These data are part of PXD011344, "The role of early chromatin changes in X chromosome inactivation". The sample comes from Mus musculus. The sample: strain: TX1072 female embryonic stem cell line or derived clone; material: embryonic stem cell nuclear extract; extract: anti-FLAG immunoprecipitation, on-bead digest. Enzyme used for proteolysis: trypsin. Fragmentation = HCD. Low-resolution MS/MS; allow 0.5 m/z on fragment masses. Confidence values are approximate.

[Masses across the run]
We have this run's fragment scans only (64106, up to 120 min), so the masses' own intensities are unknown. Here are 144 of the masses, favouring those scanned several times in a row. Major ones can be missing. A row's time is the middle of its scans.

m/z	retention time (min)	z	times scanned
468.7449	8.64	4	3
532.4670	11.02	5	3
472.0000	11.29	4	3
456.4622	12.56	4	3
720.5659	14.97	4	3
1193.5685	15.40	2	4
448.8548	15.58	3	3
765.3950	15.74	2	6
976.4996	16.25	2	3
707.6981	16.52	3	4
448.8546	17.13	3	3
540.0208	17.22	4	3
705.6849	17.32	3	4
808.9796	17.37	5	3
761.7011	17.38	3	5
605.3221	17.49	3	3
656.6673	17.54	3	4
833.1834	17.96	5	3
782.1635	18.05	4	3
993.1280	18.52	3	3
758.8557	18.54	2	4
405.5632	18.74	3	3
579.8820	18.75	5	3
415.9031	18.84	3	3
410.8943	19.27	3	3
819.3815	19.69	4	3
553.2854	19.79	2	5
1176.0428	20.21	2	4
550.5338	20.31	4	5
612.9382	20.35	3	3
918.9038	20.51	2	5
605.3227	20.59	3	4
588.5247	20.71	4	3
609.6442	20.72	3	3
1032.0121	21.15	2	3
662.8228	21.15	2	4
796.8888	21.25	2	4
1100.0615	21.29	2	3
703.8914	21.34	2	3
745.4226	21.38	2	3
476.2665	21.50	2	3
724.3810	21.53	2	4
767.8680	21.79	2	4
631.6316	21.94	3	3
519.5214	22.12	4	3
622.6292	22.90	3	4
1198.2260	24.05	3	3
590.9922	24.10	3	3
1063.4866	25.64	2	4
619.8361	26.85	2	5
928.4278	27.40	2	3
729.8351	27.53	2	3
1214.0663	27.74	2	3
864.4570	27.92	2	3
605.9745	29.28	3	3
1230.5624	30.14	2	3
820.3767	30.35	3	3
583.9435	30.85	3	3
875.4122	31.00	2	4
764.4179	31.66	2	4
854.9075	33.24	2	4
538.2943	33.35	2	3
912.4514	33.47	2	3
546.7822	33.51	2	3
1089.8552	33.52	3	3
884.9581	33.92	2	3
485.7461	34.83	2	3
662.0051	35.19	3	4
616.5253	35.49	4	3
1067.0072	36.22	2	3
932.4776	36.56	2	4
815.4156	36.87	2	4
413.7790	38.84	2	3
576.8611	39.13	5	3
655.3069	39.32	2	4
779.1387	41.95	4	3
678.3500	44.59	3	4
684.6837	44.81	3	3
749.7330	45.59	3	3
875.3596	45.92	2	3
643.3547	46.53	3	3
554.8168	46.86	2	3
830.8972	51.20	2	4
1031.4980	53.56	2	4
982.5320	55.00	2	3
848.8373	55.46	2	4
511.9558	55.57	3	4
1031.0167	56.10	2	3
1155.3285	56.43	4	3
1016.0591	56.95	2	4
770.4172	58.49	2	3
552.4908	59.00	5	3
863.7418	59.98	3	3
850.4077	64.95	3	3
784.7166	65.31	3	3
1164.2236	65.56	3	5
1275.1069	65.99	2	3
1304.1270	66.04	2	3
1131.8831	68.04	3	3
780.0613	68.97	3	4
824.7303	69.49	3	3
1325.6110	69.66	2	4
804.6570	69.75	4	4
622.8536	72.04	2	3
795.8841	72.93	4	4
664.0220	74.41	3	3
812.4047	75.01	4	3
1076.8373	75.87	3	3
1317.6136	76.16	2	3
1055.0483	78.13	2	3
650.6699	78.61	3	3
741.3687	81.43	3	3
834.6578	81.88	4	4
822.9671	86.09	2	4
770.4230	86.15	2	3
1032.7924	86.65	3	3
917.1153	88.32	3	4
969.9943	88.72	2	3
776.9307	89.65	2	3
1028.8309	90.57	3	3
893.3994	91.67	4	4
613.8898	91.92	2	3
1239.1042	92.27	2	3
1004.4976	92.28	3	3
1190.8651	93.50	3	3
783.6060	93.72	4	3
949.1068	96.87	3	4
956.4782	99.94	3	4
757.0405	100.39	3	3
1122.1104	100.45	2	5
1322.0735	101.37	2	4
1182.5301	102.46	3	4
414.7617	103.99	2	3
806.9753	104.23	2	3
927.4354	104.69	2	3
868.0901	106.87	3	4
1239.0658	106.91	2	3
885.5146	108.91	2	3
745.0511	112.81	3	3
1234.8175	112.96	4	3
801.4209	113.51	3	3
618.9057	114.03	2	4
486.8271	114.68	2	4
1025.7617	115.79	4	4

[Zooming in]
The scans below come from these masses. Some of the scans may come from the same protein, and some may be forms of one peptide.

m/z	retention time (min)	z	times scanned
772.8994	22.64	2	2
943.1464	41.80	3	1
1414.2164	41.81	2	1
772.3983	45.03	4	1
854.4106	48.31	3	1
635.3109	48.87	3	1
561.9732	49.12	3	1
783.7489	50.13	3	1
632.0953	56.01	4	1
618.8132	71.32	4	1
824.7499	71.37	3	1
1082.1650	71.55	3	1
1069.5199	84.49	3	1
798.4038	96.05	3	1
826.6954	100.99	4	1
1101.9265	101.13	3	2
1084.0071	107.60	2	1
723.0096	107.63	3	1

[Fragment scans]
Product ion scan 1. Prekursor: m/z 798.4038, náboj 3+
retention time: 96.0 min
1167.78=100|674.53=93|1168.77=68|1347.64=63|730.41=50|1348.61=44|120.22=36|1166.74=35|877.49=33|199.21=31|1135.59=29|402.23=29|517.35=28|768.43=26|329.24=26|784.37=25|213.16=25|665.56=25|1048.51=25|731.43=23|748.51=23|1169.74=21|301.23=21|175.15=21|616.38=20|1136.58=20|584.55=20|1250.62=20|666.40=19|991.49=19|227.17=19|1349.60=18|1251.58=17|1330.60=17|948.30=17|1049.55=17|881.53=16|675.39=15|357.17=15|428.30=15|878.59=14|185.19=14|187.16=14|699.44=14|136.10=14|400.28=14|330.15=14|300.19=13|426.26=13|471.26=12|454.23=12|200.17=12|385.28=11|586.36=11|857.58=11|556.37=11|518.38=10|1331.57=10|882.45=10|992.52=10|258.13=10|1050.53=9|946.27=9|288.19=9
Possible sequences:
#1 LIAQACVSIFPDSGNFNVDNIR: 99%
Interpreted peaks: 120.22 is Imm-F | 175.15 is y1 | 199.21 is a2 | 227.17 is b2 | 288.19 is y2 | 385.28 is y3-NH3 | 402.23 is y3 | 426.26 is b4 | 517.35 is y4 | 518.38 is y4 iso1 | 616.38 is y5 | 674.53 is y12^2+ | 699.44 is b7 | 730.41 is y6 | 731.43 is y6 iso1 | 768.43 is b8-H2O | 877.49 is y7 | 878.59 is y7 iso1 | 881.53 is b9-H2O | 882.45 is b9-H2O iso1 | 991.49 is y8 | 992.52 is y8 iso1 | 1048.51 is y9 | 1049.55 is y9 iso1 | 1135.59 is y10 | 1136.58 is y10 iso1 | 1250.62 is y11 | 1251.58 is y11 iso1 | 1330.60 is y12-NH3 | 1331.57 is y12-NH3 iso1 | 1347.64 is y12 | 1348.61 is y12 iso1

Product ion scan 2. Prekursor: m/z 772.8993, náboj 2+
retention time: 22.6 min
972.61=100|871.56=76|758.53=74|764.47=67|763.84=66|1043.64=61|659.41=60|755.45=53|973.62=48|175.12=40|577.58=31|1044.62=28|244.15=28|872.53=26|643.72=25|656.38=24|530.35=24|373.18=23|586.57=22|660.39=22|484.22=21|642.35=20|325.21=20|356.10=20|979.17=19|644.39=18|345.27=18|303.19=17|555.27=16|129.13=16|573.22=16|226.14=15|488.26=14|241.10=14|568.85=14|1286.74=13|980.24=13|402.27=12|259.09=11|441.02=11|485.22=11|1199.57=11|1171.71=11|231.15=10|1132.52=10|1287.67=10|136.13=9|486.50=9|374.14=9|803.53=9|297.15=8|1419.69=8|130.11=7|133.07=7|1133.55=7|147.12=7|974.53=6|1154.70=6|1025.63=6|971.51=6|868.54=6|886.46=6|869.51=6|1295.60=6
Possible sequences:
#1 EEDQATLVEQVKR: 99%
Interpreted peaks: 175.12 is y1 | 231.15 is a2 | 241.10 is b2-H2O | 259.09 is b2 | 303.19 is y2 | 356.10 is b3-H2O | 374.14 is b3 | 402.27 is y3 | 484.22 is b4-H2O | 530.35 is y4 | 555.27 is b5-H2O | 573.22 is b5 | 577.58 is y10-H2O^2+ | 586.57 is y10^2+ | 642.35 is y5-NH3 | 659.41 is y5 | 660.39 is y5 iso1 | 758.53 is y6 | 763.84 is prec-H2O^2+ | 868.54 is b8-H2O | 871.56 is y7 | 872.53 is y7 iso1 | 886.46 is b8 | 972.61 is y8 | 973.62 is y8 iso1 | 1025.63 is y9-H2O | 1043.64 is y9 | 1044.62 is y9 iso1 | 1154.70 is y10-NH3 | 1171.71 is y10 | 1286.74 is y11 | 1287.67 is y11 iso1

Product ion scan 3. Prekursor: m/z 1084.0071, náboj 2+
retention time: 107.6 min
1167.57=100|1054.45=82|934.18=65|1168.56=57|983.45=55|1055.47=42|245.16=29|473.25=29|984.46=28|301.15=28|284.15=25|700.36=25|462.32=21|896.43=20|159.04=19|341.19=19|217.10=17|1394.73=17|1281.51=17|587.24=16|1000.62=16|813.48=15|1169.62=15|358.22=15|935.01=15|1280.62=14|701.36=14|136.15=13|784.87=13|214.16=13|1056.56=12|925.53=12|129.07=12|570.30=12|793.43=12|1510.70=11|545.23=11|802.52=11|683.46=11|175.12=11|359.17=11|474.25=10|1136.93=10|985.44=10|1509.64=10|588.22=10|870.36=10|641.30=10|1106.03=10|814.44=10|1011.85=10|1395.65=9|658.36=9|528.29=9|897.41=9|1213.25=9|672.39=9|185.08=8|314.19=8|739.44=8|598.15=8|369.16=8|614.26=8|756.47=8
Possible sequences:
#1 WNPFIDNIIASCSEDTSVR: 99%
Interpreted peaks: 175.12 is y1 | 284.15 is b2-NH3 | 301.15 is b2 | 462.32 is y4 | 528.29 is b4-NH3 | 545.23 is b4 | 641.30 is b5-NH3 | 658.36 is b5 | 756.47 is b6-NH3 | 793.43 is y7 | 870.36 is b7-NH3 | 896.43 is y8 | 897.41 is y8 iso1 | 934.18 is y17^2+ | 983.45 is y9 | 984.46 is y9 iso1 | 1000.62 is b8 | 1054.45 is y10 | 1055.47 is y10 iso1 | 1167.57 is y11 | 1168.56 is y11 iso1 | 1280.62 is y12 | 1394.73 is y13 | 1395.65 is y13 iso1 | 1509.64 is y14 | 1510.70 is y14 iso1

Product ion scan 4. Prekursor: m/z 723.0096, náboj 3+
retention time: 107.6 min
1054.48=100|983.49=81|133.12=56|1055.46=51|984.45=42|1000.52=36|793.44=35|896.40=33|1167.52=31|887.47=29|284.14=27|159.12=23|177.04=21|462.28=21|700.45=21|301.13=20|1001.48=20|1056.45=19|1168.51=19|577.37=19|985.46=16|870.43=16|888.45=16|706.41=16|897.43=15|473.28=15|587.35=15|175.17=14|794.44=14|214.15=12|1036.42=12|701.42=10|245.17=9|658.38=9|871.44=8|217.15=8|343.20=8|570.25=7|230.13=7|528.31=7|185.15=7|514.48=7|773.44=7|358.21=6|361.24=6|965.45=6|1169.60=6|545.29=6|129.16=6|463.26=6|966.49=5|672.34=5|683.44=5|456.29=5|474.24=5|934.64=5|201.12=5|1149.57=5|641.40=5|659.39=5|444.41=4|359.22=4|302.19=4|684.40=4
The same neutral mass as scan 3, in a different charge state and at about the same time. The peaks in common include scan 3's b8, y1, y4, y7, y8, y9, y10 and y11.
Possible sequences:
#1 WNPFIDNIIASCSEDTSVR: 99%
Interpreted peaks: 159.12 is Imm-W | 175.17 is y1 | 284.14 is b2-NH3 | 301.13 is b2 | 343.20 is y3-H2O | 361.24 is y3 | 462.28 is y4 | 463.26 is y4 iso1 | 545.29 is b4 | 577.37 is y5 | 658.38 is b5 | 659.39 is b5 iso1 | 706.41 is y6 | 773.44 is b6 | 793.44 is y7 | 794.44 is y7 iso1 | 870.43 is b7-NH3 | 871.44 is b7-NH3 iso1 | 887.47 is b7 | 888.45 is b7 iso1 | 896.40 is y8 | 897.43 is y8 iso1 | 965.45 is y9-H2O | 983.49 is y9 | 984.45 is y9 iso1 | 1000.52 is b8 | 1001.48 is b8 iso1 | 1036.42 is y10-H2O | 1054.48 is y10 | 1055.46 is y10 iso1 | 1149.57 is y11-H2O | 1167.52 is y11 | 1168.51 is y11 iso1

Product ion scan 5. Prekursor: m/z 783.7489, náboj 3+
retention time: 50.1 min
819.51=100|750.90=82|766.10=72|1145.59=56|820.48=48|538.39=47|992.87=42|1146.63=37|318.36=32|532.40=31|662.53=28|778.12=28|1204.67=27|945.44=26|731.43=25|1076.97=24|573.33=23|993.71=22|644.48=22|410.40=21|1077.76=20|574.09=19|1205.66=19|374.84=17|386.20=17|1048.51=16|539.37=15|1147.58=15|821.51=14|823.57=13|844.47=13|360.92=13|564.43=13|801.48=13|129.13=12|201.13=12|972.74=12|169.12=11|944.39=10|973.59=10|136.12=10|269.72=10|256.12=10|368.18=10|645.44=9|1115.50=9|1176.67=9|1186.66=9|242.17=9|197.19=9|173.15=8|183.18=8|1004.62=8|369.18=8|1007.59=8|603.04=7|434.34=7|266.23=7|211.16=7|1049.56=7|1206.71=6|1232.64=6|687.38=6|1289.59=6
Possible sequences:
#1 RVPGQPLAPGSGSPCTLSPLTGEK: 99%
Interpreted peaks: 129.13 is a1 or y1-H2O | 256.12 is b2 | 269.72 is b5^2+ | 318.36 is b6^2+ | 374.84 is b7^2+ | 410.40 is b8^2+ or b4 | 434.34 is y4 | 538.39 is b5 | 539.37 is b5 iso1 | 573.33 is y11^2+ | 603.04 is b13^2+ | 644.48 is y6 | 731.43 is y7 | 766.10 is y16^2+ | 778.12 is prec-H2O^3+ | 819.51 is b8 | 820.48 is b8 iso1 | 844.47 is y8 | 945.44 is y9 | 1048.51 is y10 | 1049.56 is y10 iso1 | 1145.59 is y11 | 1146.63 is y11 iso1 | 1186.66 is b13-H2O | 1204.67 is b13 | 1205.66 is b13 iso1 | 1232.64 is y12 | 1289.59 is y13

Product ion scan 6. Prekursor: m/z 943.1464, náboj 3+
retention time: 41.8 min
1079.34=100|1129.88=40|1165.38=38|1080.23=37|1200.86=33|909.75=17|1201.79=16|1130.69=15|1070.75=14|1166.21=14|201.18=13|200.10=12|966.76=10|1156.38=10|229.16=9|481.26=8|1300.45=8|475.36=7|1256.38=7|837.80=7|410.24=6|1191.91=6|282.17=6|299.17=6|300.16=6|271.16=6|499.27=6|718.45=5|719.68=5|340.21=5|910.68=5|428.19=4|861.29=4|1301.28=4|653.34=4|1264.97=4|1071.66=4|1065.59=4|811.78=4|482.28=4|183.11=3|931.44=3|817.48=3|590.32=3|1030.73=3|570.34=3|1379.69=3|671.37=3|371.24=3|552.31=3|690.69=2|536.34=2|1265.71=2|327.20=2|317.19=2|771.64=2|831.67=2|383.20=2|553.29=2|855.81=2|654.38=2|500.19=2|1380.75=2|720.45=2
Possible sequences:
#1 EVAQAATPQNPVNQGKETFVQDSQLK: 99%
Interpreted peaks: 201.18 is a2 | 229.16 is b2 | 282.17 is b3-H2O | 371.24 is y3-NH3 | 410.24 is b4-H2O | 428.19 is b4 | 475.36 is y4 | 481.26 is b5-H2O | 499.27 is b5 | 500.19 is b5 iso1 | 552.31 is b6-H2O | 570.34 is b6 | 590.32 is y5 | 653.34 is b7-H2O | 671.37 is b7 | 718.45 is y6 | 811.78 is y14^2+ | 909.75 is y16^2+ | 966.76 is y17^2+ | 1030.73 is y18^2+ | 1065.59 is y9 | 1079.34 is y19^2+ | 1129.88 is y20^2+ | 1156.38 is y21-H2O^2+ | 1165.38 is y21^2+ | 1200.86 is y22^2+ | 1264.97 is y23^2+ | 1300.45 is y24^2+ | 1379.69 is y12 | 1380.75 is y12 iso1

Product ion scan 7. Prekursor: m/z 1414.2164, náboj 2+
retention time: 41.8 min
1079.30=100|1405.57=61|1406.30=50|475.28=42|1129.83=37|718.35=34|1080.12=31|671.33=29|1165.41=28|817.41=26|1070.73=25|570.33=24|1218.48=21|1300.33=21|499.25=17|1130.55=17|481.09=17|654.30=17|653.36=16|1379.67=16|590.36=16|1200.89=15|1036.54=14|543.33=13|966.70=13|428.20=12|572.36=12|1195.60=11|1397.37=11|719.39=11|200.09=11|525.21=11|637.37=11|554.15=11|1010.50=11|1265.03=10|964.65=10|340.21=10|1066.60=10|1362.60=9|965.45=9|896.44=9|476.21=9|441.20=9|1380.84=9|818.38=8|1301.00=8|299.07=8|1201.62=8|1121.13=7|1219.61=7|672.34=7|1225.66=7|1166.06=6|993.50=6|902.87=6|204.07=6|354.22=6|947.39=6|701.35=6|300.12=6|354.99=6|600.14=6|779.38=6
The same neutral mass as scan 6, in a different charge state and at about the same time. Recurring here: that scan's y5, y6, y12, y17^2+, y19^2+, y20^2+, y22^2+ and y24^2+.
Possible sequences:
#1 EVAQAATPQNPVNQGKETFVQDSQLK: 99%
Interpreted peaks: 300.12 is b3 | 428.20 is b4 | 475.28 is y4 | 476.21 is y4 iso1 | 499.25 is b5 | 570.33 is b6 | 572.36 is y5-H2O | 590.36 is y5 | 653.36 is b7-H2O | 654.30 is b7-NH3 | 671.33 is b7 | 672.34 is b7 iso1 | 701.35 is y6-NH3 | 718.35 is y6 | 719.39 is y6 iso1 | 817.41 is y7 | 818.38 is y7 iso1 | 896.44 is b9 | 947.39 is y8-NH3 | 966.70 is y17^2+ | 993.50 is b10-NH3 | 1010.50 is b10 | 1079.30 is y19^2+ | 1129.83 is y20^2+ | 1200.89 is y22^2+ | 1300.33 is y24^2+ | 1362.60 is y12-NH3 | 1379.67 is y12 | 1380.84 is y12 iso1 | 1405.57 is prec-H2O^2+

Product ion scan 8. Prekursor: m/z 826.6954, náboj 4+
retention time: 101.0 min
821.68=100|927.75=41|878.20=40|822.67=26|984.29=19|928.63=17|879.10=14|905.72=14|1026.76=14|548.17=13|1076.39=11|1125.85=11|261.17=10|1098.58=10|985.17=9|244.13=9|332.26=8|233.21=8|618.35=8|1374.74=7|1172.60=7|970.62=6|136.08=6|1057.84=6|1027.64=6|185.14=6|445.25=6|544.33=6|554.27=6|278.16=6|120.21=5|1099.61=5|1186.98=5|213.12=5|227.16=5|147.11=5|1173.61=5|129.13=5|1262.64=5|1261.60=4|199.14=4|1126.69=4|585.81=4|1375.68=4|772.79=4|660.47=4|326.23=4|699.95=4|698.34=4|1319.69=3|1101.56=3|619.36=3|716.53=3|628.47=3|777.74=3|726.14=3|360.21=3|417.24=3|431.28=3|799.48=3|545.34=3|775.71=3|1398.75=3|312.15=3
Possible sequences:
#1 FLAIVTESAGGGSFLVIPLEQTGRIEPNYPK: 99%
Interpreted peaks: 129.13 is y1-H2O | 136.08 is Imm-Y | 147.11 is y1 | 227.16 is y2-NH3 | 233.21 is a2 | 244.13 is y2 | 261.17 is b2 | 332.26 is b3 | 445.25 is b4 | 544.33 is b5 | 545.34 is b5 iso1 | 618.35 is y5 | 619.36 is y5 iso1 | 716.53 is y12^2+ | 726.14 is b15^2+ | 775.71 is b16^2+ | 821.68 is y14^2+ | 878.20 is y15^2+ | 927.75 is y16^2+ | 984.29 is y17^2+ | 1057.84 is y18^2+ | 1172.60 is b13-H2O | 1173.61 is b13-H2O iso1 | 1319.69 is b14-H2O

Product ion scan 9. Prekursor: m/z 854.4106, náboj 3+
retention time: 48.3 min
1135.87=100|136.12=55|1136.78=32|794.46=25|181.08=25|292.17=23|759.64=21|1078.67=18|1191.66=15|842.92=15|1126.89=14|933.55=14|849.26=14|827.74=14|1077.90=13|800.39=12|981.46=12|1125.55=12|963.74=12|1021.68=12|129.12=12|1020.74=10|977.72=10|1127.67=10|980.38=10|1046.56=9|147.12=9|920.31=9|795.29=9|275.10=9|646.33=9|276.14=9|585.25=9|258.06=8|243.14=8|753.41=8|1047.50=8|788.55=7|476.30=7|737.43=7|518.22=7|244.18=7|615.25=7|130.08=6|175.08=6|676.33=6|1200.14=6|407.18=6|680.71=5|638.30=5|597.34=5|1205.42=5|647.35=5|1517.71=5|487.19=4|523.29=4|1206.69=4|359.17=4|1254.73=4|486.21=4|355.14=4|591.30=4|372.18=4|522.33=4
Possible sequences:
#1 YQDDNSLAHPNLFIEKAEAEEK: 99%
Interpreted peaks: 129.12 is y1-H2O | 136.12 is Imm-Y | 147.12 is y1 | 258.06 is y2-H2O | 275.10 is b2-NH3 | 292.17 is b2 | 407.18 is b3 | 476.30 is y4 | 522.33 is b4 | 597.34 is y10^2+ | 676.33 is y6 | 680.71 is y18^3+ | 759.64 is y13^2+ | 827.74 is y14^2+ | 920.31 is y16^2+ | 933.55 is y8 | 963.74 is y17^2+ | 1020.74 is y18^2+ | 1046.56 is y9 | 1047.50 is y9 iso1 | 1077.90 is y19^2+ | 1135.87 is y20^2+ | 1517.71 is y13

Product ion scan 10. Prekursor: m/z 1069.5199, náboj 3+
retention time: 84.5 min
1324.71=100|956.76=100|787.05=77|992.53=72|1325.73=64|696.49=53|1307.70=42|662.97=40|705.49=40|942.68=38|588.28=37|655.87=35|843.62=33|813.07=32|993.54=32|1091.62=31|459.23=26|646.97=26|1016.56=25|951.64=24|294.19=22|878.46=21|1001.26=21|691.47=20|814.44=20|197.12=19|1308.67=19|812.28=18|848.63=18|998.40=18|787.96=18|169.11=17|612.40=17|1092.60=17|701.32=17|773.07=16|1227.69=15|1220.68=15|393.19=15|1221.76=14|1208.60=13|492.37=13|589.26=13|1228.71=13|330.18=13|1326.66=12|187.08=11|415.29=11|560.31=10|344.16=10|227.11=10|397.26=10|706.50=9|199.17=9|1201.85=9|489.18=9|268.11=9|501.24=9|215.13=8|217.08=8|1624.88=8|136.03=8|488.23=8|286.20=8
Possible sequences:
#1 LTPPVQEEMGHCDSVYLSEVGDTQVVVFK: 90%
Interpreted peaks: 136.03 is Imm-Y | 187.08 is a2 | 197.12 is b2-H2O or y3^2+ | 215.13 is b2 | 294.19 is y2 | 393.19 is y3 | 492.37 is y4 | 701.32 is y6-H2O | 812.28 is b15^2+ | 992.53 is y9 | 993.54 is y9 iso1 | 998.40 is y27^3+ | 1091.62 is y10 | 1092.60 is y10 iso1 | 1220.68 is y11 | 1307.70 is y12

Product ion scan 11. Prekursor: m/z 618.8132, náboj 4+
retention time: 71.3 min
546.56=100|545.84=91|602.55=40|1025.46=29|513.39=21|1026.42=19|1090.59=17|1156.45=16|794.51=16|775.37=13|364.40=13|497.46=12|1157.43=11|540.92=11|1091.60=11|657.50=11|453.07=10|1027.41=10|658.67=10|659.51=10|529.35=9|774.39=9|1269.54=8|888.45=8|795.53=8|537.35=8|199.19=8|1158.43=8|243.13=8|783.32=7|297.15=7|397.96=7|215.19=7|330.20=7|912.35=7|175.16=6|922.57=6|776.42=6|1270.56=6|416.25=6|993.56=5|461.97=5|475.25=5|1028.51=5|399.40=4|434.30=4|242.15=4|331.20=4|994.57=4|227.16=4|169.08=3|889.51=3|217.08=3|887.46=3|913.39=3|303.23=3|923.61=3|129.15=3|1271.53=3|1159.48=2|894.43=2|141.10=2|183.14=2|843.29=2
Possible sequences:
#1 IEAAHCLACD(-h2o)M(ox)LIPAQHQLLQR: 70%
Interpreted peaks: 175.16 is y1 | 215.19 is a2 | 243.13 is b2 | 303.23 is y2 | 416.25 is y3 | 497.46 is y8^2+ | 529.35 is y4 | 545.84 is y9^2+ | 602.55 is y10^2+ | 657.50 is y5 | 794.51 is y6 | 795.53 is y6 iso1 | 894.43 is b9-H2O | 912.35 is b9 | 913.39 is b9 iso1 | 922.57 is y7 | 923.61 is y7 iso1 | 993.56 is y8 | 994.57 is y8 iso1 | 1090.59 is y9 | 1091.60 is y9 iso1 | 1156.45 is b11 | 1157.43 is b11 iso1 | 1269.54 is b12 | 1270.56 is b12 iso1

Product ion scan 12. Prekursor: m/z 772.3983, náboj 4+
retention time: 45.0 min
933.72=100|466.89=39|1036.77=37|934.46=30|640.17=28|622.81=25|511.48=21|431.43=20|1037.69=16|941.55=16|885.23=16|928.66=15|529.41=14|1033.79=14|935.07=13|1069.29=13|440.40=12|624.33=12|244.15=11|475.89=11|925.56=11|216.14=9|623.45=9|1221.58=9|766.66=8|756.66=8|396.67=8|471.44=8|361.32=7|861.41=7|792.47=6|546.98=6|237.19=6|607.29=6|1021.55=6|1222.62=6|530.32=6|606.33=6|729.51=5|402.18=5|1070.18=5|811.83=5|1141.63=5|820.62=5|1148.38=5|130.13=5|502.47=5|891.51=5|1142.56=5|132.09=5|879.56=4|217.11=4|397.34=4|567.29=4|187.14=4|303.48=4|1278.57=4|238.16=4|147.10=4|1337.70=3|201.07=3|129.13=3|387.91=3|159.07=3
Possible sequences:
#1 HVTAASGPASAAAEPPSTGKEIDPDSIPTAIK: 99%
Interpreted peaks: 129.13 is y1-H2O | 130.13 is y1-NH3 | 147.10 is y1 | 237.19 is b2 | 361.32 is b8^2+ | 396.67 is b9^2+ | 431.43 is b10-H2O^2+ | 440.40 is b10^2+ | 466.89 is b11-H2O^2+ | 471.44 is y9^2+ | 475.89 is b11^2+ | 511.48 is b12^2+ or y5-H2O | 529.41 is y5 | 530.32 is y5 iso1 | 546.98 is b13^2+ | 567.29 is b6 | 606.33 is b7-H2O | 622.81 is y18^3+ | 624.33 is b7 | 640.17 is b21^3+ | 729.51 is y7 | 792.47 is b9 | 861.41 is b10-H2O | 879.56 is b10 | 885.23 is y17^2+ | 933.72 is y18^2+ | 941.55 is y9 | 1021.55 is b12 | 1033.79 is y20^2+ | 1069.29 is y21^2+ | 1148.38 is y23^2+ | 1221.58 is b14 | 1222.62 is b14 iso1

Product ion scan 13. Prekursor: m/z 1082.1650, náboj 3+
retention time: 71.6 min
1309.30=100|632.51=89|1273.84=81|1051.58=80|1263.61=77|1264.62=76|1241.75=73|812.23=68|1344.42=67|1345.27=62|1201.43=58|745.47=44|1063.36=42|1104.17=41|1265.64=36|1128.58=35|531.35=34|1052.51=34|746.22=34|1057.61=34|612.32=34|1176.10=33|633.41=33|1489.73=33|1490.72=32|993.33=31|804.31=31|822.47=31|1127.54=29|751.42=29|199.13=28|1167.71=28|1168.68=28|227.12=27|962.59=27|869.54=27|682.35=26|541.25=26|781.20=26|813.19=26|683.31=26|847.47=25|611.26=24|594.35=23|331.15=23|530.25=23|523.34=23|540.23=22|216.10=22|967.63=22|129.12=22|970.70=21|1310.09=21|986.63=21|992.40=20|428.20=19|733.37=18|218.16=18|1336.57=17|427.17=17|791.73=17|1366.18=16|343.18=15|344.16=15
Possible sequences:
#1 TNDGGLAAGSPAMHVASFAPEPCTDNSDSLIAK: 90%
Interpreted peaks: 129.12 is y1-H2O | 199.13 is b2-NH3 | 216.10 is b2 | 218.16 is y2 | 331.15 is y3 or b3 | 427.17 is b5-H2O or y4-NH3 | 428.20 is b5-NH3 | 530.25 is a6 | 531.35 is y5 | 540.23 is b6-H2O | 541.25 is b6-NH3 | 611.26 is b7-H2O | 632.51 is y12^2+ | 682.35 is b8-H2O | 733.37 is y7 | 745.47 is y14^2+ or y21^3+ | 781.20 is y15^2+ | 847.47 is y8 | 869.54 is b19-H2O^2+ | 962.59 is y9 | 1051.58 is y20^2+ | 1063.36 is y10 | 1201.43 is y23^2+ | 1263.61 is y12 | 1264.62 is y12 iso1 | 1344.42 is y27^2+ | 1489.73 is y14 | 1490.72 is y14 iso1

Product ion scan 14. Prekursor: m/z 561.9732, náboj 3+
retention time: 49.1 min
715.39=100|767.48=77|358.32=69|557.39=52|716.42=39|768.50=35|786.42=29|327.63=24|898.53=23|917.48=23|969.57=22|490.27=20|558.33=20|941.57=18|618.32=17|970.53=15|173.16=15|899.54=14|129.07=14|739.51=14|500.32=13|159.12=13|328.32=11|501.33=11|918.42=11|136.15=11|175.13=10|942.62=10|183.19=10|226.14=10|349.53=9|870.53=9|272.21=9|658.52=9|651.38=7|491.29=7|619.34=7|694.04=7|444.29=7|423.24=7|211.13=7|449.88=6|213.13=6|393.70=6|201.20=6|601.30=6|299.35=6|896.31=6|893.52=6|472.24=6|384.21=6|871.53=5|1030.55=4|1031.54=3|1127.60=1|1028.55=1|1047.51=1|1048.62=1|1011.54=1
Possible sequences:
#1 RLSSLPLMAPQSMPR: 99%
Interpreted peaks: 129.07 is a1 | 175.13 is y1 | 272.21 is y2 | 327.63 is b6^2+ | 358.32 is y6^2+ | 384.21 is b7^2+ | 393.70 is y7^2+ | 444.29 is b4 | 449.88 is b8^2+ | 472.24 is y4-H2O | 490.27 is y4 | 491.29 is y4 iso1 | 557.39 is b5 | 558.33 is b5 iso1 | 601.30 is y5-NH3 | 618.32 is y5 | 619.34 is y5 iso1 | 715.39 is y6 | 716.42 is y6 iso1 | 767.48 is b7 | 768.50 is b7 iso1 | 786.42 is y7 | 898.53 is b8 | 899.54 is b8 iso1 | 917.48 is y8 | 918.42 is y8 iso1 | 969.57 is b9 | 970.53 is b9 iso1 | 1030.55 is y9 | 1031.54 is y9 iso1 | 1127.60 is y10

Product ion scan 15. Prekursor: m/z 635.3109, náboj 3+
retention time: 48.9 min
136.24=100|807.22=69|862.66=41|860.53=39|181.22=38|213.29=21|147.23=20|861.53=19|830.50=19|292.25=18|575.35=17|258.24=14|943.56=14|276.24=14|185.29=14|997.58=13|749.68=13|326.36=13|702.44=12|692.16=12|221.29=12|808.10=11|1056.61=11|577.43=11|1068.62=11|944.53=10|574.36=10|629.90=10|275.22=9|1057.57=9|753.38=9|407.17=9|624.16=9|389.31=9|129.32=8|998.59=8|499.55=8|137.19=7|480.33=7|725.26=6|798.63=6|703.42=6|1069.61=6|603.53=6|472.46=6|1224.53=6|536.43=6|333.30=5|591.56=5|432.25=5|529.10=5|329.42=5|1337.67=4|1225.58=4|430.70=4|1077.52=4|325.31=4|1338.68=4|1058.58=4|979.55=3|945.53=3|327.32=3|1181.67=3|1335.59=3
Against scan 9, the neutral mass is about 657.30 Da lighter. Recurring here: scan 9's b2, b3 and y1. Shifted by that mass, divided by the ion's charge: that scan's y8 to 276.24 (y2 here), y9 to 389.31 (y3 here), y13 to 860.53 (y7 here), y13^2+ to 430.70 (y7^2+ here), y14^2+ to 499.55 (y8^2+ here).
Possible sequences:
#1 YQDDNSLAHPNLFIEK: 99%
Interpreted peaks: 136.24 is Imm-Y | 147.23 is y1 | 258.24 is y2-H2O | 275.22 is b2-NH3 | 276.24 is y2 | 292.25 is b2 | 325.31 is y5^2+ | 333.30 is y8^3+ | 389.31 is y3 | 407.17 is b3 | 430.70 is y7^2+ | 499.55 is y8^2+ | 536.43 is y4 | 591.56 is y10^2+ | 692.16 is y12^2+ | 749.68 is y13^2+ or b13-H2O^2+ | 807.22 is y14^2+ | 860.53 is y7 | 861.53 is y7 iso1 | 979.55 is y8-H2O | 997.58 is y8 | 998.59 is y8 iso1 | 1068.62 is y9 | 1069.61 is y9 iso1 | 1181.67 is y10

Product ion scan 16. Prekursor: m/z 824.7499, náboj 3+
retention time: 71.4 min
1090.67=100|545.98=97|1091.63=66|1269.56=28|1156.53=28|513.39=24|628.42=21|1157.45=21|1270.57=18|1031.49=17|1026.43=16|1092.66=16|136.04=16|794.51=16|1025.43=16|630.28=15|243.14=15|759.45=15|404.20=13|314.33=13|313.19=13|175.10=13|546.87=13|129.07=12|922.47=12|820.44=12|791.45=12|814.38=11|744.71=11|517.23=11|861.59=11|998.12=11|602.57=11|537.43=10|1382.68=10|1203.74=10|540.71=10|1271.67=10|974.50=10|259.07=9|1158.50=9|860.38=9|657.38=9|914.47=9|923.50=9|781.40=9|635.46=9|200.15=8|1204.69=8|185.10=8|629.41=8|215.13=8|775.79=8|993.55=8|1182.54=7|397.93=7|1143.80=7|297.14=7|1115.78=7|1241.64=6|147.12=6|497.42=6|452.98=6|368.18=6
Possible sequences:
#1 IEAAHCLACD(-h2o)M(ox)LIPAQHQLLQR: 75%
Interpreted peaks: 175.10 is y1 | 215.13 is a2 | 243.14 is b2 | 297.14 is b3-NH3 | 313.19 is b6^2+ | 314.33 is b3 | 368.18 is b4-NH3 | 397.93 is y6^2+ | 497.42 is y8^2+ | 545.98 is y9^2+ | 602.57 is y10^2+ | 635.46 is b12^2+ | 657.38 is y5 | 775.79 is b15^2+ | 791.45 is b8-H2O | 794.51 is y6 | 922.47 is y7 | 923.50 is y7 iso1 | 993.55 is y8 | 1090.67 is y9 | 1091.63 is y9 iso1 | 1115.78 is y20^2+ | 1156.53 is b11 | 1157.45 is b11 iso1 | 1203.74 is y10 | 1204.69 is y10 iso1 | 1269.56 is b12 | 1270.57 is b12 iso1 | 1382.68 is b13

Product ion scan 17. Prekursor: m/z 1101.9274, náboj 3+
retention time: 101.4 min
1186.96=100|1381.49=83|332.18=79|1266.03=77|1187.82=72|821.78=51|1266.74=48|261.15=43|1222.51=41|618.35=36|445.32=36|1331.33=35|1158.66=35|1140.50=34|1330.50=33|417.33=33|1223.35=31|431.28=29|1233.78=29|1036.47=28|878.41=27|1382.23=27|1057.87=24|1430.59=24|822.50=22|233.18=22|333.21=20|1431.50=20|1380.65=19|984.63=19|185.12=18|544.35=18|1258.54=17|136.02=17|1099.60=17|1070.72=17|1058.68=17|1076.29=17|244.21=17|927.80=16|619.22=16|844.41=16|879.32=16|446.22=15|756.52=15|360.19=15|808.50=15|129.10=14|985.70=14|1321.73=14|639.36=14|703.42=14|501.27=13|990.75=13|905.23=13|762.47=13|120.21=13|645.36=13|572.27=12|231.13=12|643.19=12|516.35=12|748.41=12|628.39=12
Same neutral mass as scan 8, at another charge and at about the same time. Shared peaks include that scan's b4, b5, y2, y5, y14^2+, y15^2+, y16^2+ and y18^2+.
Possible sequences:
#1 FLAIVTESAGGGSFLVIPLEQTGRIEPNYPK: 99%
Interpreted peaks: 120.21 is Imm-F | 129.10 is y1-H2O | 136.02 is Imm-Y | 233.18 is a2 | 244.21 is y2 | 261.15 is b2 | 332.18 is b3 | 445.32 is b4 | 516.35 is a5 | 544.35 is b5 | 618.35 is y5 | 619.22 is y5 iso1 | 645.36 is b6 | 756.52 is b7-H2O | 821.78 is y14^2+ | 844.41 is y24^3+ or b8-NH3 | 878.41 is y15^2+ | 927.80 is y16^2+ | 1057.87 is y18^2+ | 1186.96 is y22^2+ | 1222.51 is y23^2+ or b24^2+ | 1266.03 is y24^2+ | 1330.50 is y25^2+ | 1380.65 is y26^2+ | 1430.59 is y27^2+

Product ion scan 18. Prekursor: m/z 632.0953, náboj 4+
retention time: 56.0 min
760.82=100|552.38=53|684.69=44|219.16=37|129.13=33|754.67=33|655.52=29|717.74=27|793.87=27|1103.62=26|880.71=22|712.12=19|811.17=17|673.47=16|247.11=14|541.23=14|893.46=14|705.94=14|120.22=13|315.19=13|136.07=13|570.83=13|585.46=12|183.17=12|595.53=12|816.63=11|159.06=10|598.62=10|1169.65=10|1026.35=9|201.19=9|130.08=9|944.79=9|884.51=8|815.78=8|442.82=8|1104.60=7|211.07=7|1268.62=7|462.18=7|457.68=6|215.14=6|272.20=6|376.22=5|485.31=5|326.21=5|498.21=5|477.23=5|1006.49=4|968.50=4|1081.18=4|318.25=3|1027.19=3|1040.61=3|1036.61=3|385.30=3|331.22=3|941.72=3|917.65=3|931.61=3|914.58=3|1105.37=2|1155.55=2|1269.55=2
Possible sequences:
#1 FVEVYKEAHLLALQIESHSRR: 99%
Interpreted peaks: 120.22 is Imm-F | 136.07 is Imm-Y | 219.16 is a2 | 247.11 is b2 | 331.22 is y2 | 376.22 is b3 | 442.82 is y7^2+ | 552.38 is b9^2+ | 598.62 is y10^2+ | 655.52 is y11^2+ | 684.69 is y17^3+ | 712.12 is y12^2+ | 717.74 is y18^3+ | 754.67 is y19-H2O^3+ | 760.82 is y19^3+ | 793.87 is y20^3+ | 880.71 is y15^2+ | 884.51 is y7 | 944.79 is y16^2+ | 1026.35 is y17^2+ | 1103.62 is b9 | 1104.60 is b9 iso1

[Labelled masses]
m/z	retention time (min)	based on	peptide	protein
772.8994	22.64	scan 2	EEDQATLVEQVKR	Rsrc1
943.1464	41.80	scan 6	EVAQAATPQNPVNQGKETFVQDSQLK	Gtse1
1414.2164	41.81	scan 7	EVAQAATPQNPVNQGKETFVQDSQLK	Gtse1
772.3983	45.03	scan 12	HVTAASGPASAAAEPPSTGKEIDPDSIPTAIK	Rsrc1
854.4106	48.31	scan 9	YQDDNSLAHPNLFIEKAEAEEK	Rsrc1
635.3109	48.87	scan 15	YQDDNSLAHPNLFIEK	Rsrc1
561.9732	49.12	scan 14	RLSSLPLMAPQSMPR	Gtse1
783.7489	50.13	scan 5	RVPGQPLAPGSGSPCTLSPLTGEK	Gtse1
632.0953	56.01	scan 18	FVEVYKEAHLLALQIESHSRR	Gtse1
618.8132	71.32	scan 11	IEAAHCLACD(-h2o)M(ox)LIPAQHQLLQR (uncertain)	Akap8, if the peptide is right
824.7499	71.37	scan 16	IEAAHCLACD(-h2o)M(ox)LIPAQHQLLQR (uncertain)	Akap8, if the peptide is right
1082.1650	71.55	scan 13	TNDGGLAAGSPAMHVASFAPEPCTDNSDSLIAK	Akap8
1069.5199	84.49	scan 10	LTPPVQEEMGHCDSVYLSEVGDTQVVVFK	Cct8
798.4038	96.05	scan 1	LIAQACVSIFPDSGNFNVDNIR	Cct8
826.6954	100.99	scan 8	FLAIVTESAGGGSFLVIPLEQTGRIEPNYPK	Coro2b
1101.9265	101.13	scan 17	FLAIVTESAGGGSFLVIPLEQTGRIEPNYPK	Coro2b
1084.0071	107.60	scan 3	WNPFIDNIIASCSEDTSVR	Coro2b
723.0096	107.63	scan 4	WNPFIDNIIASCSEDTSVR	Coro2b

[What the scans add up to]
- Scans 1 and 10: 2 peptides of T-complex protein 1 subunit theta (Cct8, P42932). These scans cover residues 182-203 and 336-364 of its 548 residues.
- Scans 2, 9, 12 and 15: 4 peptides of Serine/Arginine-related protein 53 (Rsrc1, Q9DBU6). These scans cover residues 216-228 and 262-315 of its 334 residues.
- Scans 3, 4, 8 and 17: 2 peptides of Coronin-2B (Coro2b, Q8BH44). These scans cover residues 52-82 and 95-113 of its 480 residues.
- Scans 5, 6, 7, 14 and 18: 4 peptides of G2 and S phase-expressed protein 1 (Gtse1, Q8R080). These scans cover residues 56-126 and 523-537 of its 741 residues.